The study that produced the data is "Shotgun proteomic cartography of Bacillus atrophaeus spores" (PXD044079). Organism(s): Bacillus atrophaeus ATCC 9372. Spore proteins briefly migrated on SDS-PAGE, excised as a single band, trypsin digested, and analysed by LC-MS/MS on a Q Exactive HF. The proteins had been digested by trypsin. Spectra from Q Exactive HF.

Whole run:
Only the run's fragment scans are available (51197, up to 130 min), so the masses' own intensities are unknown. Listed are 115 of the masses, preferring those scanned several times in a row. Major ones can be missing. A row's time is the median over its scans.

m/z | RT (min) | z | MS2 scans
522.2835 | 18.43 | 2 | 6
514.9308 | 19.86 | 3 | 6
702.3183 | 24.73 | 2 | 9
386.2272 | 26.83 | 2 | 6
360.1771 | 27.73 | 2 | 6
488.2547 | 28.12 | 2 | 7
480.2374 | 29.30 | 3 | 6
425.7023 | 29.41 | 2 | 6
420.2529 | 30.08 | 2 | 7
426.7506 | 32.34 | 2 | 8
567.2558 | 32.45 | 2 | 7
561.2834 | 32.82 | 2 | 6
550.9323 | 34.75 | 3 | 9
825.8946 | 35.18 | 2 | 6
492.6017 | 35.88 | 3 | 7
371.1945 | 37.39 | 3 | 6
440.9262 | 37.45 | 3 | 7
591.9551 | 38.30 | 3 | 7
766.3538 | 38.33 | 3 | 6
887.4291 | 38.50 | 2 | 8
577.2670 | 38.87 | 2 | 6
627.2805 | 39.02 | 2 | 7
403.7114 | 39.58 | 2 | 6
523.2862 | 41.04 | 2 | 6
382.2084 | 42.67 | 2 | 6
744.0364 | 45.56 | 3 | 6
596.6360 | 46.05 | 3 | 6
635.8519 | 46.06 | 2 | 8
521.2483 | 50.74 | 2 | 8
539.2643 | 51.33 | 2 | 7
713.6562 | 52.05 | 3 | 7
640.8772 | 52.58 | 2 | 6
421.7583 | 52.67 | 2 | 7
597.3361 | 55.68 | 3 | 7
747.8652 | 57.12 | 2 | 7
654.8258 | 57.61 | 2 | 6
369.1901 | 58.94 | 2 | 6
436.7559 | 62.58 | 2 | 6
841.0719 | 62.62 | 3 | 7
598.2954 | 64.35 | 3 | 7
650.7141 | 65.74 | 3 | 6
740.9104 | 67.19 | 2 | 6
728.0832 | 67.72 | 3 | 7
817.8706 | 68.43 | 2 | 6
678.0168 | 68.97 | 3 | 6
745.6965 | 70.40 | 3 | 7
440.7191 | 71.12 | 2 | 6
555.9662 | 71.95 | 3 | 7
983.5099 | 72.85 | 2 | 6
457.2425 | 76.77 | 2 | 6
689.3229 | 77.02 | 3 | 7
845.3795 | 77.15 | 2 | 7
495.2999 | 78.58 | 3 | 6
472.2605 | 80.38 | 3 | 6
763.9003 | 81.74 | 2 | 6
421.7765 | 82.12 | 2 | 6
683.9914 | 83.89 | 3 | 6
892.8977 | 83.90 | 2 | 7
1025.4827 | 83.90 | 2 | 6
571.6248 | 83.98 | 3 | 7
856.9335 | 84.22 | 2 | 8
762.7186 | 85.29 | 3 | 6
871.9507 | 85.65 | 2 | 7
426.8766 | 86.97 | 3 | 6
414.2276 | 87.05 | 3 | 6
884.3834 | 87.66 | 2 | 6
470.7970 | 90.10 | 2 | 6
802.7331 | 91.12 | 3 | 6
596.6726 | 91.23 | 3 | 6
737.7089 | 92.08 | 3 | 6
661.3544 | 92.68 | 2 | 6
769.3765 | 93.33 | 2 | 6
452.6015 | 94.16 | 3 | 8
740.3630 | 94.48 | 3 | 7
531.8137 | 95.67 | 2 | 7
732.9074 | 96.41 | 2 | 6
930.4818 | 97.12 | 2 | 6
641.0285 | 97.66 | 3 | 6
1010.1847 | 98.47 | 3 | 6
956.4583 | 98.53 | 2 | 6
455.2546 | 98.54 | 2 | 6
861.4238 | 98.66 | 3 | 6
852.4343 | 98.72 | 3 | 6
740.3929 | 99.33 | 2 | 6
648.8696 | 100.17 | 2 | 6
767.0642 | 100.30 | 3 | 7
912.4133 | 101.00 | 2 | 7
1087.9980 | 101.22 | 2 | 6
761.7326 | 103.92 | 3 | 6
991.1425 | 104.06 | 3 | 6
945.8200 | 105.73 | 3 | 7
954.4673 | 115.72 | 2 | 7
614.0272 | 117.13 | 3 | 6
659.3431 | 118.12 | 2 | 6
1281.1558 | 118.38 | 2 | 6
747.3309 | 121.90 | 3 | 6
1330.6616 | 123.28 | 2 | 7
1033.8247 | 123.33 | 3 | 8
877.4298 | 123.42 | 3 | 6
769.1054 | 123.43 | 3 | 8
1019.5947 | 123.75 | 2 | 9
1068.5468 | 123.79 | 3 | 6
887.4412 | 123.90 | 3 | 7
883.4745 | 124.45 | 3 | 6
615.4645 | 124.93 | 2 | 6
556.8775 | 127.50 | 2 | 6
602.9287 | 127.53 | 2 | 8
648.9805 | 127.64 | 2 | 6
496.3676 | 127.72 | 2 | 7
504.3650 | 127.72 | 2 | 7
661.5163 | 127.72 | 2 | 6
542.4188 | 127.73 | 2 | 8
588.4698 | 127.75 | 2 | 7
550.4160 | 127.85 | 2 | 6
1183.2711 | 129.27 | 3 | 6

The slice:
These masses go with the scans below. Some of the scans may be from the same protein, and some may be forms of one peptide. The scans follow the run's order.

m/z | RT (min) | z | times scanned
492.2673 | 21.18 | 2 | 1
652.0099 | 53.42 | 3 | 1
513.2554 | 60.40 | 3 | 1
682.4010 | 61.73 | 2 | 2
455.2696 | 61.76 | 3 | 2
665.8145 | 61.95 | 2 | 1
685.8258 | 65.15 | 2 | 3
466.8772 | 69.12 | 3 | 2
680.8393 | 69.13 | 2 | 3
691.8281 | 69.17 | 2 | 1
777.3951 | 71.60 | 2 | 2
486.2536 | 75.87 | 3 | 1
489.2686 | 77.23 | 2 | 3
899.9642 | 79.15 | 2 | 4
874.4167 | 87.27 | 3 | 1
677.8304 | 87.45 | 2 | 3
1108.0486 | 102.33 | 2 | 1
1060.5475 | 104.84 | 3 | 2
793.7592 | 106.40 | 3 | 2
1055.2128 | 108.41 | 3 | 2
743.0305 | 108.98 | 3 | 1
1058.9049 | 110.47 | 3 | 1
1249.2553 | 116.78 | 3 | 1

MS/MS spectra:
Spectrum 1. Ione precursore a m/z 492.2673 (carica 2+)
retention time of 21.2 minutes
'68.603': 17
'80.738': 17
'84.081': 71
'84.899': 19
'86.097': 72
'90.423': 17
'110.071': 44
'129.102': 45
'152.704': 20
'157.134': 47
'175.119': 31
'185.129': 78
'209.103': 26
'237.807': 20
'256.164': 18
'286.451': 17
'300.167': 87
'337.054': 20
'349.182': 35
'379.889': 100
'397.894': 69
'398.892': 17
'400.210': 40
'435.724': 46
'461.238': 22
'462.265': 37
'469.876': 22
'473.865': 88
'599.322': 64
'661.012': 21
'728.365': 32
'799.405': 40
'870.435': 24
First choice: LAAEHLSSR (0.99)
Protein: Phosphate butyryltransferase (BATR1942_10350, A0ABM5LYY8)
Labelled peaks: 175.119 [y1] | 349.182 [y3] | 462.265 [y4] | 599.322 [y5] | 300.167 [y5(2+)] | 728.365 [y6] | 799.405 [y7] | 400.210 [y7(2+)] | 870.435 [y8] | 435.724 [y8(2+)] | 185.129 [b2] | 256.164 [b3] | 157.134 [a2] | 86.097 [L/I immonium] | 110.071 [H immonium]

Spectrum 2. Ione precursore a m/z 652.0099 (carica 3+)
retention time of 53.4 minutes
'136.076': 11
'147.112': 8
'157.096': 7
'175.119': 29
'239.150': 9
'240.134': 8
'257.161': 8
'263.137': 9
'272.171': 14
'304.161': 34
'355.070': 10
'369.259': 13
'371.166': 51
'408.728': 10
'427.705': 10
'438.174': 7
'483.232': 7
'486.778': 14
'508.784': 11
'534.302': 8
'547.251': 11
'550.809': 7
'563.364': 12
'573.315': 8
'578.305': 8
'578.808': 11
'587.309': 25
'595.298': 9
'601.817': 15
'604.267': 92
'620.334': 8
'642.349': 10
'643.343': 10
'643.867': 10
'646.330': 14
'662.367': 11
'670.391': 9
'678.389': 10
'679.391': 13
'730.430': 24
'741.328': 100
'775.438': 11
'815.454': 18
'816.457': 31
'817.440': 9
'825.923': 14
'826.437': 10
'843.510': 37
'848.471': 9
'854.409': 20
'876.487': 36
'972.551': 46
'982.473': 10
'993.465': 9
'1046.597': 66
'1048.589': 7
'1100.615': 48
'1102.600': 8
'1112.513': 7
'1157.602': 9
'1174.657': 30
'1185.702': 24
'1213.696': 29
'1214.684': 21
First choice: VLRPYTLEQIHGNEER (0.99)
Protein: Ferredoxin--NADP reductase (BATR1942_20295, A0ABN3ZGN2)
Labelled peaks: 175.119 [y1] | 304.161 [y2] | 547.251 [y4] | 604.267 [y5] | 741.328 [y6] | 371.166 [y6(2+)] | 854.409 [y7] | 427.705 [y7(2+)] | 982.473 [y8] | 369.259 [b3] | 730.430 [b6] | 843.510 [b7] | 972.551 [b8] | 486.778 [b8(2+)] | 1100.615 [b9] | 550.809 [b9(2+)] | 1213.696 [b10] | 825.923 [b14(2+)] | 483.232 [y8-NH3(2+)] | 1185.702 [a10] | 646.330 [parent-NH3(3+)] | 438.174 [int(HGNE)] | 136.076 [Y immonium]

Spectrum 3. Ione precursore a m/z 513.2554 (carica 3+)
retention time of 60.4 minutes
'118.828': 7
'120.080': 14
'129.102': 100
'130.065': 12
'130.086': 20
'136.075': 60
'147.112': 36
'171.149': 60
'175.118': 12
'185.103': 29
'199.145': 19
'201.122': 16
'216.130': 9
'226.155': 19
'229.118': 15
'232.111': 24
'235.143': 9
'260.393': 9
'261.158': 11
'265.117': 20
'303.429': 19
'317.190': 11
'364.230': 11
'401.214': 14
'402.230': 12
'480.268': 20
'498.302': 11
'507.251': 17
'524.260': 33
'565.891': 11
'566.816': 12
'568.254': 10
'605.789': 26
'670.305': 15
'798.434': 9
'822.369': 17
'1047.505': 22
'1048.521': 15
First choice: VVEYPKDMLDSNK (0.99)
Protein: GerKC1 (BATR1942_15855, A0ABM5M1Q6)
Labelled peaks: 147.112 [y1] | 261.158 [y2] | 232.111 [y4(2+)] | 822.369 [y7] | 1047.505 [y9] | 524.260 [y9(2+)] | 605.789 [y10(2+)] | 670.305 [y11(2+)] | 199.145 [b2] | 129.102 [y1-H2O] | 130.086 [y1-NH3] | 171.149 [a2] | 507.251 [parent-H2O(3+)] | 201.122 [int(VE-CO)] | 226.155 [int(PK)] | 229.118 [int(VE)] | 136.075 [Y immonium]

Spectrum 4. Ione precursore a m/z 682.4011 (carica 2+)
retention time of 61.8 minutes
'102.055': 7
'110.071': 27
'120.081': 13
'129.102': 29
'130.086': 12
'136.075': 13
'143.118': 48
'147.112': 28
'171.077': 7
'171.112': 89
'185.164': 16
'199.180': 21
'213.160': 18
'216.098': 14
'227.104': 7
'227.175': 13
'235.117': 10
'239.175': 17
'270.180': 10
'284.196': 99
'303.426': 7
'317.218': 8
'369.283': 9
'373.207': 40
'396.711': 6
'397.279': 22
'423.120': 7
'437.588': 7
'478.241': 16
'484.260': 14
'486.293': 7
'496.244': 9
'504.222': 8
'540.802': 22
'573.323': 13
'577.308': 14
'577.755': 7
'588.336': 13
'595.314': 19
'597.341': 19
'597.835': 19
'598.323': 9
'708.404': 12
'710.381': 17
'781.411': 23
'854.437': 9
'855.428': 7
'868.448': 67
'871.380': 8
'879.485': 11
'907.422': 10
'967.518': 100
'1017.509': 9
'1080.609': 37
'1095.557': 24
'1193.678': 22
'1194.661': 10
First choice: AVLIVSAHSLPEK (0.99)
Protein: Coproporphyrin III ferrochelatase (cpfC, A0ABN3Z7V1)
Labelled peaks: 147.112 [y1] | 373.207 [y3] | 486.293 [y4] | 573.323 [y5] | 710.381 [y6] | 781.411 [y7] | 868.448 [y8] | 967.518 [y9] | 484.260 [y9(2+)] | 1080.609 [y10] | 540.802 [y10(2+)] | 1193.678 [y11] | 597.341 [y11(2+)] | 171.112 [b2] | 284.196 [b3] | 397.279 [b4] | 129.102 [y1-H2O] | 130.086 [y1-NH3] | 588.336 [y11-H2O(2+)] | 143.118 [a2] | 369.283 [a4] | 185.164 [int(VL-CO)] | 199.180 [int(LI-CO)] | 213.160 [int(VL)] | 227.104 [int(PE)] | 227.175 [int(LI)] | 102.055 [E immonium] | 110.071 [H immonium]

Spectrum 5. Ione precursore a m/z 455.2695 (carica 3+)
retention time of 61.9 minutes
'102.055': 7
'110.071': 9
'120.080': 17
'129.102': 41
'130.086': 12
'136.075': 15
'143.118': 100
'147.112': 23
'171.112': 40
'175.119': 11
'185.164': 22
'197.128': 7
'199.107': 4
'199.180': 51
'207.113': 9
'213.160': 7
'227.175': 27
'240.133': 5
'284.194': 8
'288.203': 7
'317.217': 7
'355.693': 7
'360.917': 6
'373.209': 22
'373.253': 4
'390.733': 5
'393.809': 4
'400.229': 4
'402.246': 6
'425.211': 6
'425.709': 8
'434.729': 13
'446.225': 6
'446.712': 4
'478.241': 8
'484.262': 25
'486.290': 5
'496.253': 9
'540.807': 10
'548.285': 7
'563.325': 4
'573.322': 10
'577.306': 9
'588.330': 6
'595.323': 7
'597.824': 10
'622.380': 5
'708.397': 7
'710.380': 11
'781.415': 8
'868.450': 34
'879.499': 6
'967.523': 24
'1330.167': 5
The same neutral mass as scan 4, at another charge and at about the same time. The peaks in common include that scan's y4, y5, y6, y7, y8, y9, y9(2+) and y10(2+).
First choice: AVLIVSAHSLPEK (0.99)
Protein: Coproporphyrin III ferrochelatase (cpfC, A0ABN3Z7V1)
Labelled peaks: 147.112 [y1] | 373.209 [y3] | 486.290 [y4] | 573.322 [y5] | 710.380 [y6] | 355.693 [y6(2+)] | 781.415 [y7] | 868.450 [y8] | 434.729 [y8(2+)] | 967.523 [y9] | 484.262 [y9(2+)] | 540.807 [y10(2+)] | 171.112 [b2] | 284.194 [b3] | 129.102 [y1-H2O] | 130.086 [y1-NH3] | 143.118 [a2] | 185.164 [int(VL-CO)] | 199.180 [int(LI-CO)] | 213.160 [int(VL)] | 227.175 [int(LI)] | 102.055 [E immonium] | 110.071 [H immonium]

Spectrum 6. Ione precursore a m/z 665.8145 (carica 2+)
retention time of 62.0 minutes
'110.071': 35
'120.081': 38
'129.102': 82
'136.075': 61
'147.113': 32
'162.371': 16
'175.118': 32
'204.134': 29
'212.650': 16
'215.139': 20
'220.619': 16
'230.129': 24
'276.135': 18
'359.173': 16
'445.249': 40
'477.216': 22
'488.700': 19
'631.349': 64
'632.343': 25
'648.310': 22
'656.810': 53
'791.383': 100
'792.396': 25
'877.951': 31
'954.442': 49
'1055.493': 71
First choice: QFTYC[+57.0215]SVGNVR (0.99)
Protein: Serine phosphatase (BATR1942_21110, A0ABN3ZI22)
Labelled peaks: 175.118 [y1] | 445.249 [y4] | 631.349 [y6] | 791.383 [y7] | 954.442 [y8] | 1055.493 [y9] | 276.135 [b2] | 359.173 [b3-H2O] | 656.810 [parent-H2O(2+)] | 120.081 [F immonium] | 136.075 [Y immonium]

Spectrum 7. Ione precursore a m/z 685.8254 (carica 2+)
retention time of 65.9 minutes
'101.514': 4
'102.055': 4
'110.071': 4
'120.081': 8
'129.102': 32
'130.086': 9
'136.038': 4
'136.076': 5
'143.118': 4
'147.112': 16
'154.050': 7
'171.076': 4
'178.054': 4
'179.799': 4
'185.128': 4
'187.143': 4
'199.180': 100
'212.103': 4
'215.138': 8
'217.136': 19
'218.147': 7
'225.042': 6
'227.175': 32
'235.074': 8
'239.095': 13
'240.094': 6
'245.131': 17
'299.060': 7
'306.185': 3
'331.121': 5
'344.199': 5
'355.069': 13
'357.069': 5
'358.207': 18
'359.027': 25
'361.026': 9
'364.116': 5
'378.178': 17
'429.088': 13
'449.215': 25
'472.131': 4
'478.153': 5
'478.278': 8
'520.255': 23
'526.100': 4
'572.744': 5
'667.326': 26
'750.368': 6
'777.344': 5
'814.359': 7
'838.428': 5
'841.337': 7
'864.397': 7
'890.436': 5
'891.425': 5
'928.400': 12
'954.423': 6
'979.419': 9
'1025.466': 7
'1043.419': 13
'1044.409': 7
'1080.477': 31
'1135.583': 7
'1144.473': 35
First choice: LITDNM[+15.9949]FAAC[+57.0215]AK (0.99)
Protein: Malate dehydrogenase (BATR1942_12745, A0ABM5M063)
Labelled peaks: 147.112 [y1] | 218.147 [y2] | 378.178 [y3] | 449.215 [y4] | 520.255 [y5] | 667.326 [y6] | 814.359 [y7] | 928.400 [y8] | 1043.419 [y9] | 1144.473 [y10] | 572.744 [y10(2+)] | 227.175 [b2] | 129.102 [y1-H2O] | 130.086 [y1-NH3] | 864.397 [y8-CH4SO] | 1080.477 [y10-CH4SO] | 199.180 [a2] | 187.143 [int(IT-CO)] | 215.138 [int(IT)] | 120.081 [F immonium]

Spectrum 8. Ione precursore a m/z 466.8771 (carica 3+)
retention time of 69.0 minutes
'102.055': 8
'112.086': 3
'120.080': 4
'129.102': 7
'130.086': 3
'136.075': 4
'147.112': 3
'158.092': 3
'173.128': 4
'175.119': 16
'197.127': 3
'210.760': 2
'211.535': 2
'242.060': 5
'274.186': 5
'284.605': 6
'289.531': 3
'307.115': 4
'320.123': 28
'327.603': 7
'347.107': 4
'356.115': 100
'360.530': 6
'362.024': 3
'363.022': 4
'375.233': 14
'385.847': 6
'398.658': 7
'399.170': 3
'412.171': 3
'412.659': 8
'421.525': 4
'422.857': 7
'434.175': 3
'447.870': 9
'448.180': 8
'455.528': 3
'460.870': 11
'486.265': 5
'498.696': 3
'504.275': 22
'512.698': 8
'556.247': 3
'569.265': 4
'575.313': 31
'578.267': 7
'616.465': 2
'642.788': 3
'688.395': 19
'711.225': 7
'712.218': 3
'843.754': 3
First choice: GGEGGSIDLAETVR with a calcium ion in place of two protons (+37.947 Da) (unlocalised) (0.90)
Protein: Malate dehydrogenase (BATR1942_12745, A0ABM5M063)
Labelled peaks: 175.119 [y1] | 274.186 [y2] | 375.233 [y3] | 504.275 [y4] | 575.313 [y5] | 688.395 [y6] | 578.267 [y11(2+)] | 385.847 [y11(3+)] | 642.788 [y12(2+)] | 447.870 [y13(3+)] | 711.225 [b8] | 158.092 [y1-NH3] | 486.265 [y4-H2O] | 569.265 [y11-H2O(2+)] | 460.870 [parent-H2O(3+)] | 102.055 [E immonium] | 112.086 [R-NH3 immonium]

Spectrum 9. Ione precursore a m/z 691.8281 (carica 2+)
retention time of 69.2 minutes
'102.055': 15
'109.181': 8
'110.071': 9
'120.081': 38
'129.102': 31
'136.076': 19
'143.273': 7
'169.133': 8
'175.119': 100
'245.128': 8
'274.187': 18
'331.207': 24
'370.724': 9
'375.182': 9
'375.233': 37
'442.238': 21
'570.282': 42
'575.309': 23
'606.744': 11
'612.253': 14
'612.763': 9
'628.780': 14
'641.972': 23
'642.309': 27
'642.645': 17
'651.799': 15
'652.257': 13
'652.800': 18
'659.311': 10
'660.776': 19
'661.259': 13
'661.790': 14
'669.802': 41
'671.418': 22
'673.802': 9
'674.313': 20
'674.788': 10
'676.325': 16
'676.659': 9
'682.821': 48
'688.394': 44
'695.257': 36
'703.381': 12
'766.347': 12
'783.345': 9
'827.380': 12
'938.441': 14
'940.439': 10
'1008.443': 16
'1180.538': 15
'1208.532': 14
First choice: GGEGGSIDLAETVR with a sodium ion in place of a proton (+21.982 Da) (unlocalised) (0.35)
Protein: Malate dehydrogenase (BATR1942_12745, A0ABM5M063), if the peptide is right
Labelled peaks: 175.119 [y1] | 274.187 [y2] | 375.233 [y3] | 575.309 [y5] | 688.394 [y6] | 695.257 [b8] | 1208.532 [b13] | 1180.538 [a13] | 682.821 [parent-H2O(2+)] | 102.055 [E immonium]

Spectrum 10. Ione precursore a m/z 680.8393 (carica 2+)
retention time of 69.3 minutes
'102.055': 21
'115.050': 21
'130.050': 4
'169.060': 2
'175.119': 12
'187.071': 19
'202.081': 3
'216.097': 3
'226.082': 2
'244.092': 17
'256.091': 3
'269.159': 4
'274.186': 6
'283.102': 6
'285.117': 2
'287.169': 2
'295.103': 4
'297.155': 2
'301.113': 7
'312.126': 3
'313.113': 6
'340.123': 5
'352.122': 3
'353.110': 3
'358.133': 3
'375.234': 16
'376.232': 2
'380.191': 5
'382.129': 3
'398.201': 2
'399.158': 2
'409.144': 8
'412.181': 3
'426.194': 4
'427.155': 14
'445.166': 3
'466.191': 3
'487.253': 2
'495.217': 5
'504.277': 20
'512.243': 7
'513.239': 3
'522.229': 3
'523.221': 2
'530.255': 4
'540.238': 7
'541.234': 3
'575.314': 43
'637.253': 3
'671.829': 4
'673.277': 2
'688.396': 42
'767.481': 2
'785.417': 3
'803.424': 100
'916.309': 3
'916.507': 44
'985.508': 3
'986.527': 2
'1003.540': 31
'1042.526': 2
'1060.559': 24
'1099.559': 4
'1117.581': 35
Relative to scan 8, this peptide measures about 37.95 Da lighter. Recurring here: that scan's y1, y2, y3, y4, y5 and y6. Shifted by that mass: that scan's b8 to 673.277.
First choice: GGEGGSIDLAETVR (0.99)
Protein: Malate dehydrogenase (BATR1942_12745, A0ABM5M063)
Labelled peaks: 175.119 [y1] | 274.186 [y2] | 375.234 [y3] | 504.277 [y4] | 575.314 [y5] | 688.396 [y6] | 803.424 [y7] | 916.507 [y8] | 1003.540 [y9] | 1060.559 [y10] | 1117.581 [y11] | 115.050 [b2] | 244.092 [b3] | 301.113 [b4] | 358.133 [b5] | 445.166 [b6] | 673.277 [b8] | 487.253 [y4-NH3] | 785.417 [y7-H2O] | 226.082 [b3-H2O] | 283.102 [b4-H2O] | 340.123 [b5-H2O] | 427.155 [b6-H2O] | 540.238 [b7-H2O] | 216.097 [a3] | 671.829 [parent-H2O(2+)] | 169.060 [int(GE-H2O)] | 187.071 [int(GE)] | 202.081 [int(GGS)] | 102.055 [E immonium]

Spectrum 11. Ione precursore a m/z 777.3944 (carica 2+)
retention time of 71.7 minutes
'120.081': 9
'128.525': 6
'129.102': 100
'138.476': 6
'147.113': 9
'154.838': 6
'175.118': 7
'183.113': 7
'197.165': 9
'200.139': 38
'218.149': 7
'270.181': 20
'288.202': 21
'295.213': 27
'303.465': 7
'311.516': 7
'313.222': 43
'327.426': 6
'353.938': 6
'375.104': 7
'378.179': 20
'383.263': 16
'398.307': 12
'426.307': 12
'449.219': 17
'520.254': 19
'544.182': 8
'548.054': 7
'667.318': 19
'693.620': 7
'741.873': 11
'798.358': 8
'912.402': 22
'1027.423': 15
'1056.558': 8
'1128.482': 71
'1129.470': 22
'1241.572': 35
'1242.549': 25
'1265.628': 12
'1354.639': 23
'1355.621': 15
Against scan 7, the neutral mass is about 183.14 Da heavier. The peaks in common include that scan's y1, y2, y3, y4, y5 and y6.
First choice: AKLITDNMFAAC[+57.0215]AK (0.99)
Protein: Malate dehydrogenase (BATR1942_12745, A0ABM5M063)
Labelled peaks: 147.113 [y1] | 218.149 [y2] | 378.179 [y3] | 449.219 [y4] | 520.254 [y5] | 667.318 [y6] | 798.358 [y7] | 912.402 [y8] | 1027.423 [y9] | 1128.482 [y10] | 1241.572 [y11] | 1354.639 [y12] | 741.873 [y13(2+)] | 200.139 [b2] | 313.222 [b3] | 426.307 [b4] | 129.102 [y1-H2O] | 183.113 [b2-NH3] | 295.213 [b3-H2O] | 120.081 [F immonium]

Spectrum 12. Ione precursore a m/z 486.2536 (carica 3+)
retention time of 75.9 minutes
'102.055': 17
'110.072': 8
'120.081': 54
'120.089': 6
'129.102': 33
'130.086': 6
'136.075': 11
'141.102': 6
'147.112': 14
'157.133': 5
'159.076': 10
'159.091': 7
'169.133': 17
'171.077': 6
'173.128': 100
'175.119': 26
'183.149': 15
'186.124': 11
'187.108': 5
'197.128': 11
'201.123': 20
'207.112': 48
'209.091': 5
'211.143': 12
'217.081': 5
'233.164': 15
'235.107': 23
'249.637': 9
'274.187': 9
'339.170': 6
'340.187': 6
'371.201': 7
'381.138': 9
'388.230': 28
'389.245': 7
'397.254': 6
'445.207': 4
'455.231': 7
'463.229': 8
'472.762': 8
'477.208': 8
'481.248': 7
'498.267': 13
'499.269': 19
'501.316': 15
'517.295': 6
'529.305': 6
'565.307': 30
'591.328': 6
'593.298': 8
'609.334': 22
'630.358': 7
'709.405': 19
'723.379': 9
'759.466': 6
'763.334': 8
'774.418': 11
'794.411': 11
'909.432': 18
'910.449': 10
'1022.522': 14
First choice: SISFIDANPDHLK (0.99)
Protein: GerKC1 (BATR1942_15855, A0ABM5M1Q6)
Labelled peaks: 147.112 [y1] | 397.254 [y3] | 609.334 [y5] | 723.379 [y6] | 794.411 [y7] | 909.432 [y8] | 455.231 [y8(2+)] | 1022.522 [y9] | 201.123 [b2] | 129.102 [y1-H2O] | 130.086 [y1-NH3] | 591.328 [y5-H2O] | 173.128 [a2] | 463.229 [int(PDHL)] | 110.072 [H immonium] | 120.081 [F immonium]

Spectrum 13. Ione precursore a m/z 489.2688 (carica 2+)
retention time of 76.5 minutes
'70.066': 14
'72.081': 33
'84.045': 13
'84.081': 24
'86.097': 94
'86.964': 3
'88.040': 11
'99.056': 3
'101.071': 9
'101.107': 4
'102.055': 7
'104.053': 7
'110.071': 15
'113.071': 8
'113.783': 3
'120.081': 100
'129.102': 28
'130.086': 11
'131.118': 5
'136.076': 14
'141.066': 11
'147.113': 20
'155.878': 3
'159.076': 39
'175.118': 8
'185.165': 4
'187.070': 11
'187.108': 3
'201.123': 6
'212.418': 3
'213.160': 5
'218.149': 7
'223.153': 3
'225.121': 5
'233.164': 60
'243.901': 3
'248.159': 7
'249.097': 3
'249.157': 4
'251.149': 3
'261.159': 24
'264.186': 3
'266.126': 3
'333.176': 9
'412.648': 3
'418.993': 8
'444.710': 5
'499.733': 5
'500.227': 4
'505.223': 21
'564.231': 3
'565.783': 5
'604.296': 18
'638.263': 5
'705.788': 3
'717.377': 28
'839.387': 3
First choice: FLLVGDGEK (0.99)
Protein: Phosphate butyryltransferase (BATR1942_10350, A0ABM5LYY8)
Labelled peaks: 147.113 [y1] | 333.176 [y3] | 505.223 [y5] | 604.296 [y6] | 717.377 [y7] | 261.159 [b2] | 129.102 [y1-H2O] | 130.086 [y1-NH3] | 233.164 [a2] | 159.076 [int(GE-CO)] | 185.165 [int(LV-CO)] | 187.070 [int(GE)] | 213.160 [int(LV)] | 72.081 [V immonium] | 84.045 [E-H2O immonium] | 84.081 [K-NH3 immonium] | 86.097 [L/I immonium] | 88.040 [D immonium] | 101.107 [K immonium] | 102.055 [E immonium] | 120.081 [F immonium]

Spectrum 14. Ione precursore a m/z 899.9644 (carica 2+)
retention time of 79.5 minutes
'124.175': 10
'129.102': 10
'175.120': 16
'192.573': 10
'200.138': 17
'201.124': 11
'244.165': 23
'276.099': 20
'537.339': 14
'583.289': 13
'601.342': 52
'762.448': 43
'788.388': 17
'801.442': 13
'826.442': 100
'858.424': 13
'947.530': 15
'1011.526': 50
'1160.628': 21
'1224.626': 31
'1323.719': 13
First choice: SIAGM[+15.9949]VNVGQPGAPM[+15.9949]LPK (0.90)
Protein: Malate dehydrogenase (BATR1942_12745, A0ABM5M063)
Labelled peaks: 244.165 [y2] | 601.342 [y5] | 826.442 [y8] | 1011.526 [y10] | 1224.626 [y12] | 1323.719 [y13] | 201.124 [b2] | 788.388 [b8] | 129.102 [y1-H2O] | 537.339 [y5-CH4SO] | 762.448 [y8-CH4SO] | 947.530 [y10-CH4SO] | 276.099 [int(AGM[+15.9949])] | 583.289 [int(PGAPM[+15.9949]L)]

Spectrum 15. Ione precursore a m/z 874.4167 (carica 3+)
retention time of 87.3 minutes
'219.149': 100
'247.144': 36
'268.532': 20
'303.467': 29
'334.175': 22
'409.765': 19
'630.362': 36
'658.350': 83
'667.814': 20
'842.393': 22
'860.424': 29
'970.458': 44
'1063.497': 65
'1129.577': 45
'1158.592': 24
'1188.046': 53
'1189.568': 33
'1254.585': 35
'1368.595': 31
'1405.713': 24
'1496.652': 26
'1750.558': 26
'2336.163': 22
First choice: FVSYWTNQVKDTYEAMPKEER (0.90)
Protein: Coproporphyrin III ferrochelatase (cpfC, A0ABN3Z7V1)
Labelled peaks: 658.350 [y5] | 860.424 [y7] | 1368.595 [y11] | 1188.046 [y19(2+)] | 247.144 [b2] | 334.175 [b3] | 219.149 [a2]

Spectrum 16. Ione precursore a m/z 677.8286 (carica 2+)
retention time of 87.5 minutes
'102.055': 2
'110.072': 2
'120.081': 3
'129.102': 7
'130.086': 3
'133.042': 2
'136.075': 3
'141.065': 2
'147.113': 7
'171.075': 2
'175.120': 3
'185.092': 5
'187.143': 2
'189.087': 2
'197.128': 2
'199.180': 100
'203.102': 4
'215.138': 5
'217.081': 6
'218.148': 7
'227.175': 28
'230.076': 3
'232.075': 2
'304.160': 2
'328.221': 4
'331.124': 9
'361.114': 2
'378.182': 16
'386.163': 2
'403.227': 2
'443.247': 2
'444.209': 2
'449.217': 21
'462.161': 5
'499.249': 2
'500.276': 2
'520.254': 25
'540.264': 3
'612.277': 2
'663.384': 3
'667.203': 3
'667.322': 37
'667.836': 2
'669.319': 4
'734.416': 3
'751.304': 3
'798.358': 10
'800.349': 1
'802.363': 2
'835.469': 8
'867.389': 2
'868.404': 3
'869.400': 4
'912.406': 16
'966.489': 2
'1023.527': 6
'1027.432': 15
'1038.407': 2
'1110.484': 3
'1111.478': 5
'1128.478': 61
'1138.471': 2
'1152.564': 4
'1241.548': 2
Against scan 7, the neutral mass is about 15.99 Da lighter. The peaks in common include that scan's b2, y1, y2, y3, y4, y5 and y6. Moved by the same mass: that scan's y7 to 798.358, y8 to 912.406, y9 to 1027.432, y10 to 1128.478.
First choice: LITDNMFAAC[+57.0215]AK (0.99)
Protein: Malate dehydrogenase (BATR1942_12745, A0ABM5M063)
Labelled peaks: 147.113 [y1] | 218.148 [y2] | 378.182 [y3] | 449.217 [y4] | 520.254 [y5] | 667.322 [y6] | 798.358 [y7] | 912.406 [y8] | 1027.432 [y9] | 1128.478 [y10] | 1241.548 [y11] | 227.175 [b2] | 328.221 [b3] | 443.247 [b4] | 129.102 [y1-H2O] | 130.086 [y1-NH3] | 612.277 [y11-H2O(2+)] | 540.264 [b5-NH3] | 199.180 [a2] | 669.319 [parent-NH3(2+)] | 187.143 [int(IT-CO)] | 189.087 [int(TD-CO)] | 197.128 [int(IT-H2O)] | 215.138 [int(IT)] | 217.081 [int(TD)] | 230.076 [int(DN)] | 232.075 [int(AC[+57.0215])] | 331.124 [int(TDN)] | 361.114 [int(DNM)] | 444.209 [int(ITDN)] | 462.161 [int(TDNM)] | 120.081 [F immonium] | 133.042 [C(cam) immonium]
Likely interfering peptide: TTEGMTAFIVER [z=2] - 175.120 [y1] | 203.102 [b2] | 304.160 [y2] | 403.227 [y3] | 663.384 [y5] | 734.416 [y6] | 835.469 [y7] | 1023.527 [y9] | 1152.564 [y10]

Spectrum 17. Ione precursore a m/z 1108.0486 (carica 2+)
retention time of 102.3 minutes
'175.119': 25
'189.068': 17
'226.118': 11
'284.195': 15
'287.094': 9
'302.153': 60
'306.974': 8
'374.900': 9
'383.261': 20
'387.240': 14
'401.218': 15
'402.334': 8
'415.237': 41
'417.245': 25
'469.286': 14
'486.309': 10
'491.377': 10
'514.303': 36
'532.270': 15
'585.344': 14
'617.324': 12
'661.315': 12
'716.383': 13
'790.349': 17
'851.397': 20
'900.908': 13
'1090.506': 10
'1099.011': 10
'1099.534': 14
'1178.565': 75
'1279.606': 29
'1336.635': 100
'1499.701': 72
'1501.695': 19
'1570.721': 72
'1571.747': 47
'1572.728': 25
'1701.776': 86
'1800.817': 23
First choice: MGLLVMAYGTPYKEEDIER (0.90)
Protein: Coproporphyrin III ferrochelatase (cpfC, A0ABN3Z7V1)
Labelled peaks: 175.119 [y1] | 417.245 [y3] | 532.270 [y4] | 661.315 [y5] | 790.349 [y6] | 1178.565 [y9] | 1279.606 [y10] | 1336.635 [y11] | 1499.701 [y12] | 1570.721 [y13] | 1701.776 [y14] | 851.397 [y14(2+)] | 1800.817 [y15] | 189.068 [b2] | 302.153 [b3] | 415.237 [b4] | 514.303 [b5] | 716.383 [b7] | 387.240 [a4] | 486.309 [a5] | 1099.534 [parent-NH3(2+)] | 284.195 [int(GLL)]

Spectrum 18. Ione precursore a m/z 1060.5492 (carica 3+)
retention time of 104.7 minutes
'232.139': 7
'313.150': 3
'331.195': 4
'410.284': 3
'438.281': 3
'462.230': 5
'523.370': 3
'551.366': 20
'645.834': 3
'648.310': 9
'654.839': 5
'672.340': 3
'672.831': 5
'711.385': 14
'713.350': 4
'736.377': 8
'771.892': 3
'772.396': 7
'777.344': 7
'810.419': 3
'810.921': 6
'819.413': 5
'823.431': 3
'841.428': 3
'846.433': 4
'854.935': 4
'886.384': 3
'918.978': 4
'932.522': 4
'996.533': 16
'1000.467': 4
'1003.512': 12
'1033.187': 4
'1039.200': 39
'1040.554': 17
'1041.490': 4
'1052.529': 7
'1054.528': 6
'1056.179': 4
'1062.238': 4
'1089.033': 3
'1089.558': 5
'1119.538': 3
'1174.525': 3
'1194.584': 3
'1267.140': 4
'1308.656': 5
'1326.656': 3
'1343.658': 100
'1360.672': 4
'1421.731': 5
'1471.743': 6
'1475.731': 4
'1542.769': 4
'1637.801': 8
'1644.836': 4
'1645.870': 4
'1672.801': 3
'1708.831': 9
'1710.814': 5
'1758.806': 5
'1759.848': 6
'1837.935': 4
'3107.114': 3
First choice: RPAILPM[+15.9949]SNPTNLSEAKPQDLIEWTEGR (0.90)
Protein: Malate dehydrogenase (BATR1942_12745, A0ABM5M063)
Labelled peaks: 232.139 [y2] | 462.230 [y4] | 648.310 [y5] | 777.344 [y6] | 1003.512 [y8] | 1343.658 [y11] | 672.340 [y11(2+)] | 1471.743 [y12] | 736.377 [y12(2+)] | 1542.769 [y13] | 771.892 [y13(2+)] | 438.281 [b4] | 551.366 [b5] | 996.533 [b9] | 1308.656 [b12] | 654.839 [b12(2+)] | 1421.731 [b13] | 711.385 [b13(2+)] | 1637.801 [b15] | 819.413 [b15(2+)] | 854.935 [b16(2+)] | 918.978 [b17(2+)] | 1089.033 [b20(2+)] | 1326.656 [y11-NH3] | 932.522 [b9-CH4SO] | 645.834 [b12-H2O(2+)] | 810.419 [b15-H2O(2+)] | 810.921 [b15-NH3(2+)] | 846.433 [b16-NH3(2+)] | 410.284 [a4] | 523.370 [a5] | 1039.200 [parent-CH4SO(3+)] | 1054.528 [parent-H2O(3+)] | 313.150 [int(NPT)]

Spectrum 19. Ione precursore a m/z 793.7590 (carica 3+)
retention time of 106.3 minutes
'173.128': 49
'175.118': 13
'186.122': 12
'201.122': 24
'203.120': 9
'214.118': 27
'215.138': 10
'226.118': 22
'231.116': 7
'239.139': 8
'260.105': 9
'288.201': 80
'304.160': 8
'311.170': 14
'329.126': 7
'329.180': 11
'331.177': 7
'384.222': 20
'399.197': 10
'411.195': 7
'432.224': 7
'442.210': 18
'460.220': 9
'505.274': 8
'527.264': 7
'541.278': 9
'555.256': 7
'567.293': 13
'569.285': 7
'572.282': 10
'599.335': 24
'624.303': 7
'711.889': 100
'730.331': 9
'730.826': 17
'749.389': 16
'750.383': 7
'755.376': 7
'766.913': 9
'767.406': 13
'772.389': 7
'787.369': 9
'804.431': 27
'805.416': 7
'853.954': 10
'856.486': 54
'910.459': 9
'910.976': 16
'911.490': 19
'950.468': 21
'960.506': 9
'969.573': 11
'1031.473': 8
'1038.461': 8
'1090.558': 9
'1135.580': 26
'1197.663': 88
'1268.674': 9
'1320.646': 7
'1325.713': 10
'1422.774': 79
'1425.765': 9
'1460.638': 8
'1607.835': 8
First choice: SIAGMVNVGQPGAPMLPKVEDLR (0.99)
Protein: Malate dehydrogenase (BATR1942_12745, A0ABM5M063)
Labelled peaks: 175.118 [y1] | 288.201 [y2] | 856.486 [y7] | 969.573 [y8] | 1197.663 [y10] | 599.335 [y10(2+)] | 1268.674 [y11] | 1325.713 [y12] | 1422.774 [y13] | 711.889 [y13(2+)] | 1607.835 [y15] | 804.431 [y15(2+)] | 853.954 [y16(2+)] | 910.976 [y17(2+)] | 960.506 [y18(2+)] | 201.122 [b2] | 329.180 [b4] | 460.220 [b5] | 772.389 [b8] | 766.913 [y14-H2O(2+)] | 767.406 [y14-NH3(2+)] | 311.170 [b4-H2O] | 442.210 [b5-H2O] | 541.278 [b6-H2O] | 755.376 [b8-NH3] | 173.128 [a2] | 432.224 [a5] | 186.122 [int(VN-CO)] | 203.120 [int(MV-CO)] | 214.118 [int(VN)] | 226.118 [int(QP)] | 231.116 [int(MV)] | 260.105 [int(AGM)] | 399.197 [int(NVGQ)] | 567.293 [int(PGAPML)]

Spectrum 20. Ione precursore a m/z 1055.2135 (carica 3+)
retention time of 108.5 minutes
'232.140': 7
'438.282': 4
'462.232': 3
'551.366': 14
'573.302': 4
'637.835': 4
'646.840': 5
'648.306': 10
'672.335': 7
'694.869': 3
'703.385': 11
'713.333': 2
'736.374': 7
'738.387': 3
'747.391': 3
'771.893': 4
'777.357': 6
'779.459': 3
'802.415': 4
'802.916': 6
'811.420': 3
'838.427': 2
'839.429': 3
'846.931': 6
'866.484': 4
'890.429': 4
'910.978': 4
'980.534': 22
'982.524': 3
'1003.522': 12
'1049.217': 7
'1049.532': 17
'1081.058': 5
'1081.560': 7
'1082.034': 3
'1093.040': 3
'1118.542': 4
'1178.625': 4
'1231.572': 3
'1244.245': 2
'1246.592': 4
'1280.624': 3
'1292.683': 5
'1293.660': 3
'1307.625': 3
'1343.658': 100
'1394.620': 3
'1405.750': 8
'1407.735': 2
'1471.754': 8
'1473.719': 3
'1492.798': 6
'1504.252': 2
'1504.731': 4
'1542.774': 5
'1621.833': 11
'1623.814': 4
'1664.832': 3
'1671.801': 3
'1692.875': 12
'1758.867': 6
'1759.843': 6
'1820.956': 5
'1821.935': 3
Against scan 18, this peptide measures about 16.01 Da lighter. The peaks in common include scan 18's y6, y8, y11, y11(2+), y12, y12(2+), y13 and y13(2+). Moved by the same mass, divided by the ion's charge: scan 18's b9 to 980.534, b12(2+) to 646.840, b13 to 1405.750, b13(2+) to 703.385, b15(2+) to 811.420.
First choice: RPAILPMSNPTNLSEAKPQDLIEWTEGR (0.99)
Protein: Malate dehydrogenase (BATR1942_12745, A0ABM5M063)
Labelled peaks: 232.140 [y2] | 462.232 [y4] | 648.306 [y5] | 777.357 [y6] | 890.429 [y7] | 1003.522 [y8] | 1118.542 [y9] | 1246.592 [y10] | 1343.658 [y11] | 672.335 [y11(2+)] | 1471.754 [y12] | 736.374 [y12(2+)] | 1542.774 [y13] | 771.893 [y13(2+)] | 1671.801 [y14] | 1758.867 [y15] | 1504.252 [y27(2+)] | 438.282 [b4] | 551.366 [b5] | 779.459 [b7] | 866.484 [b8] | 980.534 [b9] | 1178.625 [b11] | 1292.683 [b12] | 646.840 [b12(2+)] | 1405.750 [b13] | 703.385 [b13(2+)] | 1492.798 [b14] | 1621.833 [b15] | 811.420 [b15(2+)] | 1692.875 [b16] | 846.931 [b16(2+)] | 1820.956 [b17] | 910.978 [b17(2+)] | 1081.058 [b20(2+)] | 637.835 [b12-H2O(2+)] | 694.869 [b13-NH3(2+)] | 738.387 [b14-NH3(2+)] | 802.415 [b15-H2O(2+)] | 802.916 [b15-NH3(2+)] | 838.427 [b16-NH3(2+)] | 1049.217 [parent-H2O(3+)] | 1049.532 [parent-NH3(3+)] | 1081.560 [b20(2+) M+1]

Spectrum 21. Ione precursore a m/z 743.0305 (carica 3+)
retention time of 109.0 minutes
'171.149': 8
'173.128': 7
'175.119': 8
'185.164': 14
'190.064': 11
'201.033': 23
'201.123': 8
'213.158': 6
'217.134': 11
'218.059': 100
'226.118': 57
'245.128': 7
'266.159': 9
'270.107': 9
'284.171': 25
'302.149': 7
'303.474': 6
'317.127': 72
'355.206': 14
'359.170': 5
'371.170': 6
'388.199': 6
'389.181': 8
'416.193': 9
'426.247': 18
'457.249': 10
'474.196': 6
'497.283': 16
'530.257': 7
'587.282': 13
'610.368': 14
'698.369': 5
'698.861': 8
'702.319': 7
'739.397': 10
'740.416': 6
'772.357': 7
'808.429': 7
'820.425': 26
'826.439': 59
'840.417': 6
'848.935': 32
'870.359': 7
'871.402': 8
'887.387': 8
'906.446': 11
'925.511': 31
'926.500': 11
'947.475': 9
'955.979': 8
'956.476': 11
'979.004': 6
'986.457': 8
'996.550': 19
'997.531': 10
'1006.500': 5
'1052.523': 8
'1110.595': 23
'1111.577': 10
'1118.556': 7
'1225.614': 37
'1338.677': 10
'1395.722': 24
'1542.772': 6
First choice: GC[+57.0215]VVDGPFGLDNAVSELAAAHK (0.99)
Protein: Phosphate butyryltransferase (BATR1942_10350, A0ABM5LYY8)
Labelled peaks: 284.171 [y2] | 355.206 [y3] | 426.247 [y4] | 497.283 [y5] | 610.368 [y6] | 739.397 [y7] | 826.439 [y8] | 925.511 [y9] | 996.550 [y10] | 1110.595 [y11] | 1225.614 [y12] | 1338.677 [y13] | 1395.722 [y14] | 698.369 [y14(2+)] | 1542.772 [y15] | 820.425 [y16(2+)] | 848.935 [y17(2+)] | 906.446 [y18(2+)] | 955.979 [y19(2+)] | 218.059 [b2] | 317.127 [b3] | 416.193 [b4] | 266.159 [y2-H2O] | 808.429 [y8-H2O] | 840.417 [y17-NH3(2+)] | 947.475 [y19-NH3(2+)] | 190.064 [a2] | 388.199 [a4] | 217.134 [int(PF-CO)] | 245.128 [int(PF)] | 270.107 [int(DGP)] | 302.149 [int(GPF)] | 359.170 [int(GPFG)] | 530.257 [int(PFGLD)] | 956.476 [y19(2+) M+1]

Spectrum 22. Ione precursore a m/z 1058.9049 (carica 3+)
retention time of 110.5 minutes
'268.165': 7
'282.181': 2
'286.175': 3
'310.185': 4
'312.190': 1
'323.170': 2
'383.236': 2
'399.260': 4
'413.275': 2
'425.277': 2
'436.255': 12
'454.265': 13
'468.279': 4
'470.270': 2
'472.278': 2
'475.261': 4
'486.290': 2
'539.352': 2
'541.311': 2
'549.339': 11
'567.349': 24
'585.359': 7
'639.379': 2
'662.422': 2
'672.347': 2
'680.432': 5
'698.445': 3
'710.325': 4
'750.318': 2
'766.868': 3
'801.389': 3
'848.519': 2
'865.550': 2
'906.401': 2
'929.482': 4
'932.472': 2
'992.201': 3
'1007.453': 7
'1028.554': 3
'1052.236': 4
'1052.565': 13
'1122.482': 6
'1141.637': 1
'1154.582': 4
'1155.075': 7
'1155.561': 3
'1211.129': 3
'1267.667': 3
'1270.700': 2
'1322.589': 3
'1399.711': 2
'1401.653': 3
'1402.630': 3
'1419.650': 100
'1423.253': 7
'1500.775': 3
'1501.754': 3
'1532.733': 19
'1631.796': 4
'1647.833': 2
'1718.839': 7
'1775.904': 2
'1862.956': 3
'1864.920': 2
First choice: QAKPTILIGTSTVSGAFTEEIVKEMASHVK at M+2 (0.99)
Protein: Malate dehydrogenase (BATR1942_12745, A0ABM5M063)
Labelled peaks: 383.236 [y3] | 470.270 [y4] | 541.311 [y5] | 672.347 [y6] | 801.389 [y7] | 929.482 [y8] | 1028.554 [y9] | 1141.637 [y10] | 1270.700 [y11] | 1399.711 [y12] | 1500.775 [y13] | 1647.833 [y14] | 1775.904 [y16] | 1862.956 [y17] | 1154.582 [y22(2+)] | 1211.129 [y23(2+)] | 1267.667 [y24(2+)] | 1423.253 [y27(2+)] | 639.379 [b6] | 865.550 [b8] | 310.185 [b3-H2O] | 848.519 [b8-NH3] | 1052.236 [parent-H2O(3+)] | 1052.565 [parent-NH3(3+)] | 312.190 [int(PTI)] | 425.277 [int(PTIL)] | 1155.075 [y22(2+) M+1]

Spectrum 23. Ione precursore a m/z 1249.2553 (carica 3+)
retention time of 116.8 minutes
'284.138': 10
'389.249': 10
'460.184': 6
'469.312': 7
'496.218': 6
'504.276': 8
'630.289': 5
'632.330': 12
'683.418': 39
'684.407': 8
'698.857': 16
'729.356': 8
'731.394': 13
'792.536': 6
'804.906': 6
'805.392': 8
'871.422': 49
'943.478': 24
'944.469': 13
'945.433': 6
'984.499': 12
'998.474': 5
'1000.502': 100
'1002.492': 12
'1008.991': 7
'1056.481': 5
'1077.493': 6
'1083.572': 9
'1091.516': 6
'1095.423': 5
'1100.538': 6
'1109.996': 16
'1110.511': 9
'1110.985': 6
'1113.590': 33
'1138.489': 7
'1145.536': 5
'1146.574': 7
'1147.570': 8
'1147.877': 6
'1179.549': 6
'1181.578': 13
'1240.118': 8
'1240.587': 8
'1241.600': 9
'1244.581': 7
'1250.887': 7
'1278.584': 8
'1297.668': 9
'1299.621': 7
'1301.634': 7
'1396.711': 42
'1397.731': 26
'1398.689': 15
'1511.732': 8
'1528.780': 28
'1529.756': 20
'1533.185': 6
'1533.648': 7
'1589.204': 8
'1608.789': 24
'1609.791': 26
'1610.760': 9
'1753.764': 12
First choice: MIAEGAGVSEYAVGWQSEGNTPDPWLGPDVQDLTR (0.90)
Protein: Coproporphyrin III ferrochelatase (cpfC, A0ABN3Z7V1)
Labelled peaks: 389.249 [y3] | 504.276 [y4] | 632.330 [y5] | 731.394 [y6] | 943.478 [y8] | 1000.502 [y9] | 1113.590 [y10] | 1396.711 [y12] | 698.857 [y12(2+)] | 1511.732 [y13] | 1608.789 [y14] | 804.906 [y14(2+)] | 630.289 [b7] | 729.356 [b8] | 945.433 [b10] | 1179.549 [b12] | 1278.584 [b13] | 496.218 [int(PDPW)] | 1609.791 [y14 M+1]

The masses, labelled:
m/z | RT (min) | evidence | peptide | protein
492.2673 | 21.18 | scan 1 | LAAEHLSSR | Phosphate butyryltransferase (A0ABM5LYY8)
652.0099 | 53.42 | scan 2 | VLRPYTLEQIHGNEER | Ferredoxin--NADP reductase (A0ABN3ZGN2)
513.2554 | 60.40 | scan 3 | VVEYPKDMLDSNK | GerKC1 (A0ABM5M1Q6)
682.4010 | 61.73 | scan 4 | AVLIVSAHSLPEK | cpfC
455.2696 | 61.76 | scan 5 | AVLIVSAHSLPEK | cpfC
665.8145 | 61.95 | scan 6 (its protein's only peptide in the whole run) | QFTYC[+57.0215]SVGNVR | Serine phosphatase (A0ABN3ZI22) (rests on one peptide)
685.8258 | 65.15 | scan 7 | LITDNM[+15.9949]FAAC[+57.0215]AK | Malate dehydrogenase (A0ABM5M063)
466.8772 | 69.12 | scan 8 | GGEGGSIDLAETVR and a calcium ion in place of two protons (+37.947 Da), position not fixed by the fragments | Malate dehydrogenase (A0ABM5M063)
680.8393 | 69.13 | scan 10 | GGEGGSIDLAETVR | Malate dehydrogenase (A0ABM5M063)
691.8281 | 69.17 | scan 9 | GGEGGSIDLAETVR with a sodium ion in place of a proton (+21.982 Da) (unlocalised) (only a guess) | Malate dehydrogenase (A0ABM5M063), if the peptide is right
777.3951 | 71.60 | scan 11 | AKLITDNMFAAC[+57.0215]AK | Malate dehydrogenase (A0ABM5M063)
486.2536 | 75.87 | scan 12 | SISFIDANPDHLK | GerKC1 (A0ABM5M1Q6)
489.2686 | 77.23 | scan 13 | FLLVGDGEK | Phosphate butyryltransferase (A0ABM5LYY8)
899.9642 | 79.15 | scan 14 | SIAGM[+15.9949]VNVGQPGAPM[+15.9949]LPK | Malate dehydrogenase (A0ABM5M063)
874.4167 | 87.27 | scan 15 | FVSYWTNQVKDTYEAMPKEER | cpfC
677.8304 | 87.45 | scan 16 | LITDNMFAAC[+57.0215]AK | Malate dehydrogenase (A0ABM5M063)
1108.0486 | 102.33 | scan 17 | MGLLVMAYGTPYKEEDIER | cpfC
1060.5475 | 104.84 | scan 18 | RPAILPM[+15.9949]SNPTNLSEAKPQDLIEWTEGR | Malate dehydrogenase (A0ABM5M063)
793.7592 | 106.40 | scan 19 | SIAGMVNVGQPGAPMLPKVEDLR | Malate dehydrogenase (A0ABM5M063)
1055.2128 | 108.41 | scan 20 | RPAILPMSNPTNLSEAKPQDLIEWTEGR | Malate dehydrogenase (A0ABM5M063)
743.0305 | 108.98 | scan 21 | GC[+57.0215]VVDGPFGLDNAVSELAAAHK | Phosphate butyryltransferase (A0ABM5LYY8)
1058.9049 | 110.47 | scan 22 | QAKPTILIGTSTVSGAFTEEIVKEMASHVK at M+2 | Malate dehydrogenase (A0ABM5M063)
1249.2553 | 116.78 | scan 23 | MIAEGAGVSEYAVGWQSEGNTPDPWLGPDVQDLTR | cpfC

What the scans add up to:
- Scans 1, 13 and 21: 3 peptides of Phosphate butyryltransferase (BATR1942_10350, A0ABM5LYY8). These scans cover residues 34-51 and 205-226 of its 301 residues.
- Scans 3 and 12: 2 peptides of GerKC1 (BATR1942_15855, A0ABM5M1Q6). These scans cover residues 267-279 and 290-302 of its 377 residues.
- Scans 4, 5, 15, 17 and 23: 4 peptides of Coproporphyrin III ferrochelatase (cpfC, A0ABN3Z7V1). These scans cover residues 6-24, 153-173, 176-188 and 206-240 of its 310 residues.
- Scans 7, 8, 10, 11, 14, 16, 18, 19, 20 and 22: 7 peptides of Malate dehydrogenase (BATR1942_12745, A0ABM5M063). These scans cover residues 371-442 and 484-520 of its 566 residues. Scan 9 may belong here too.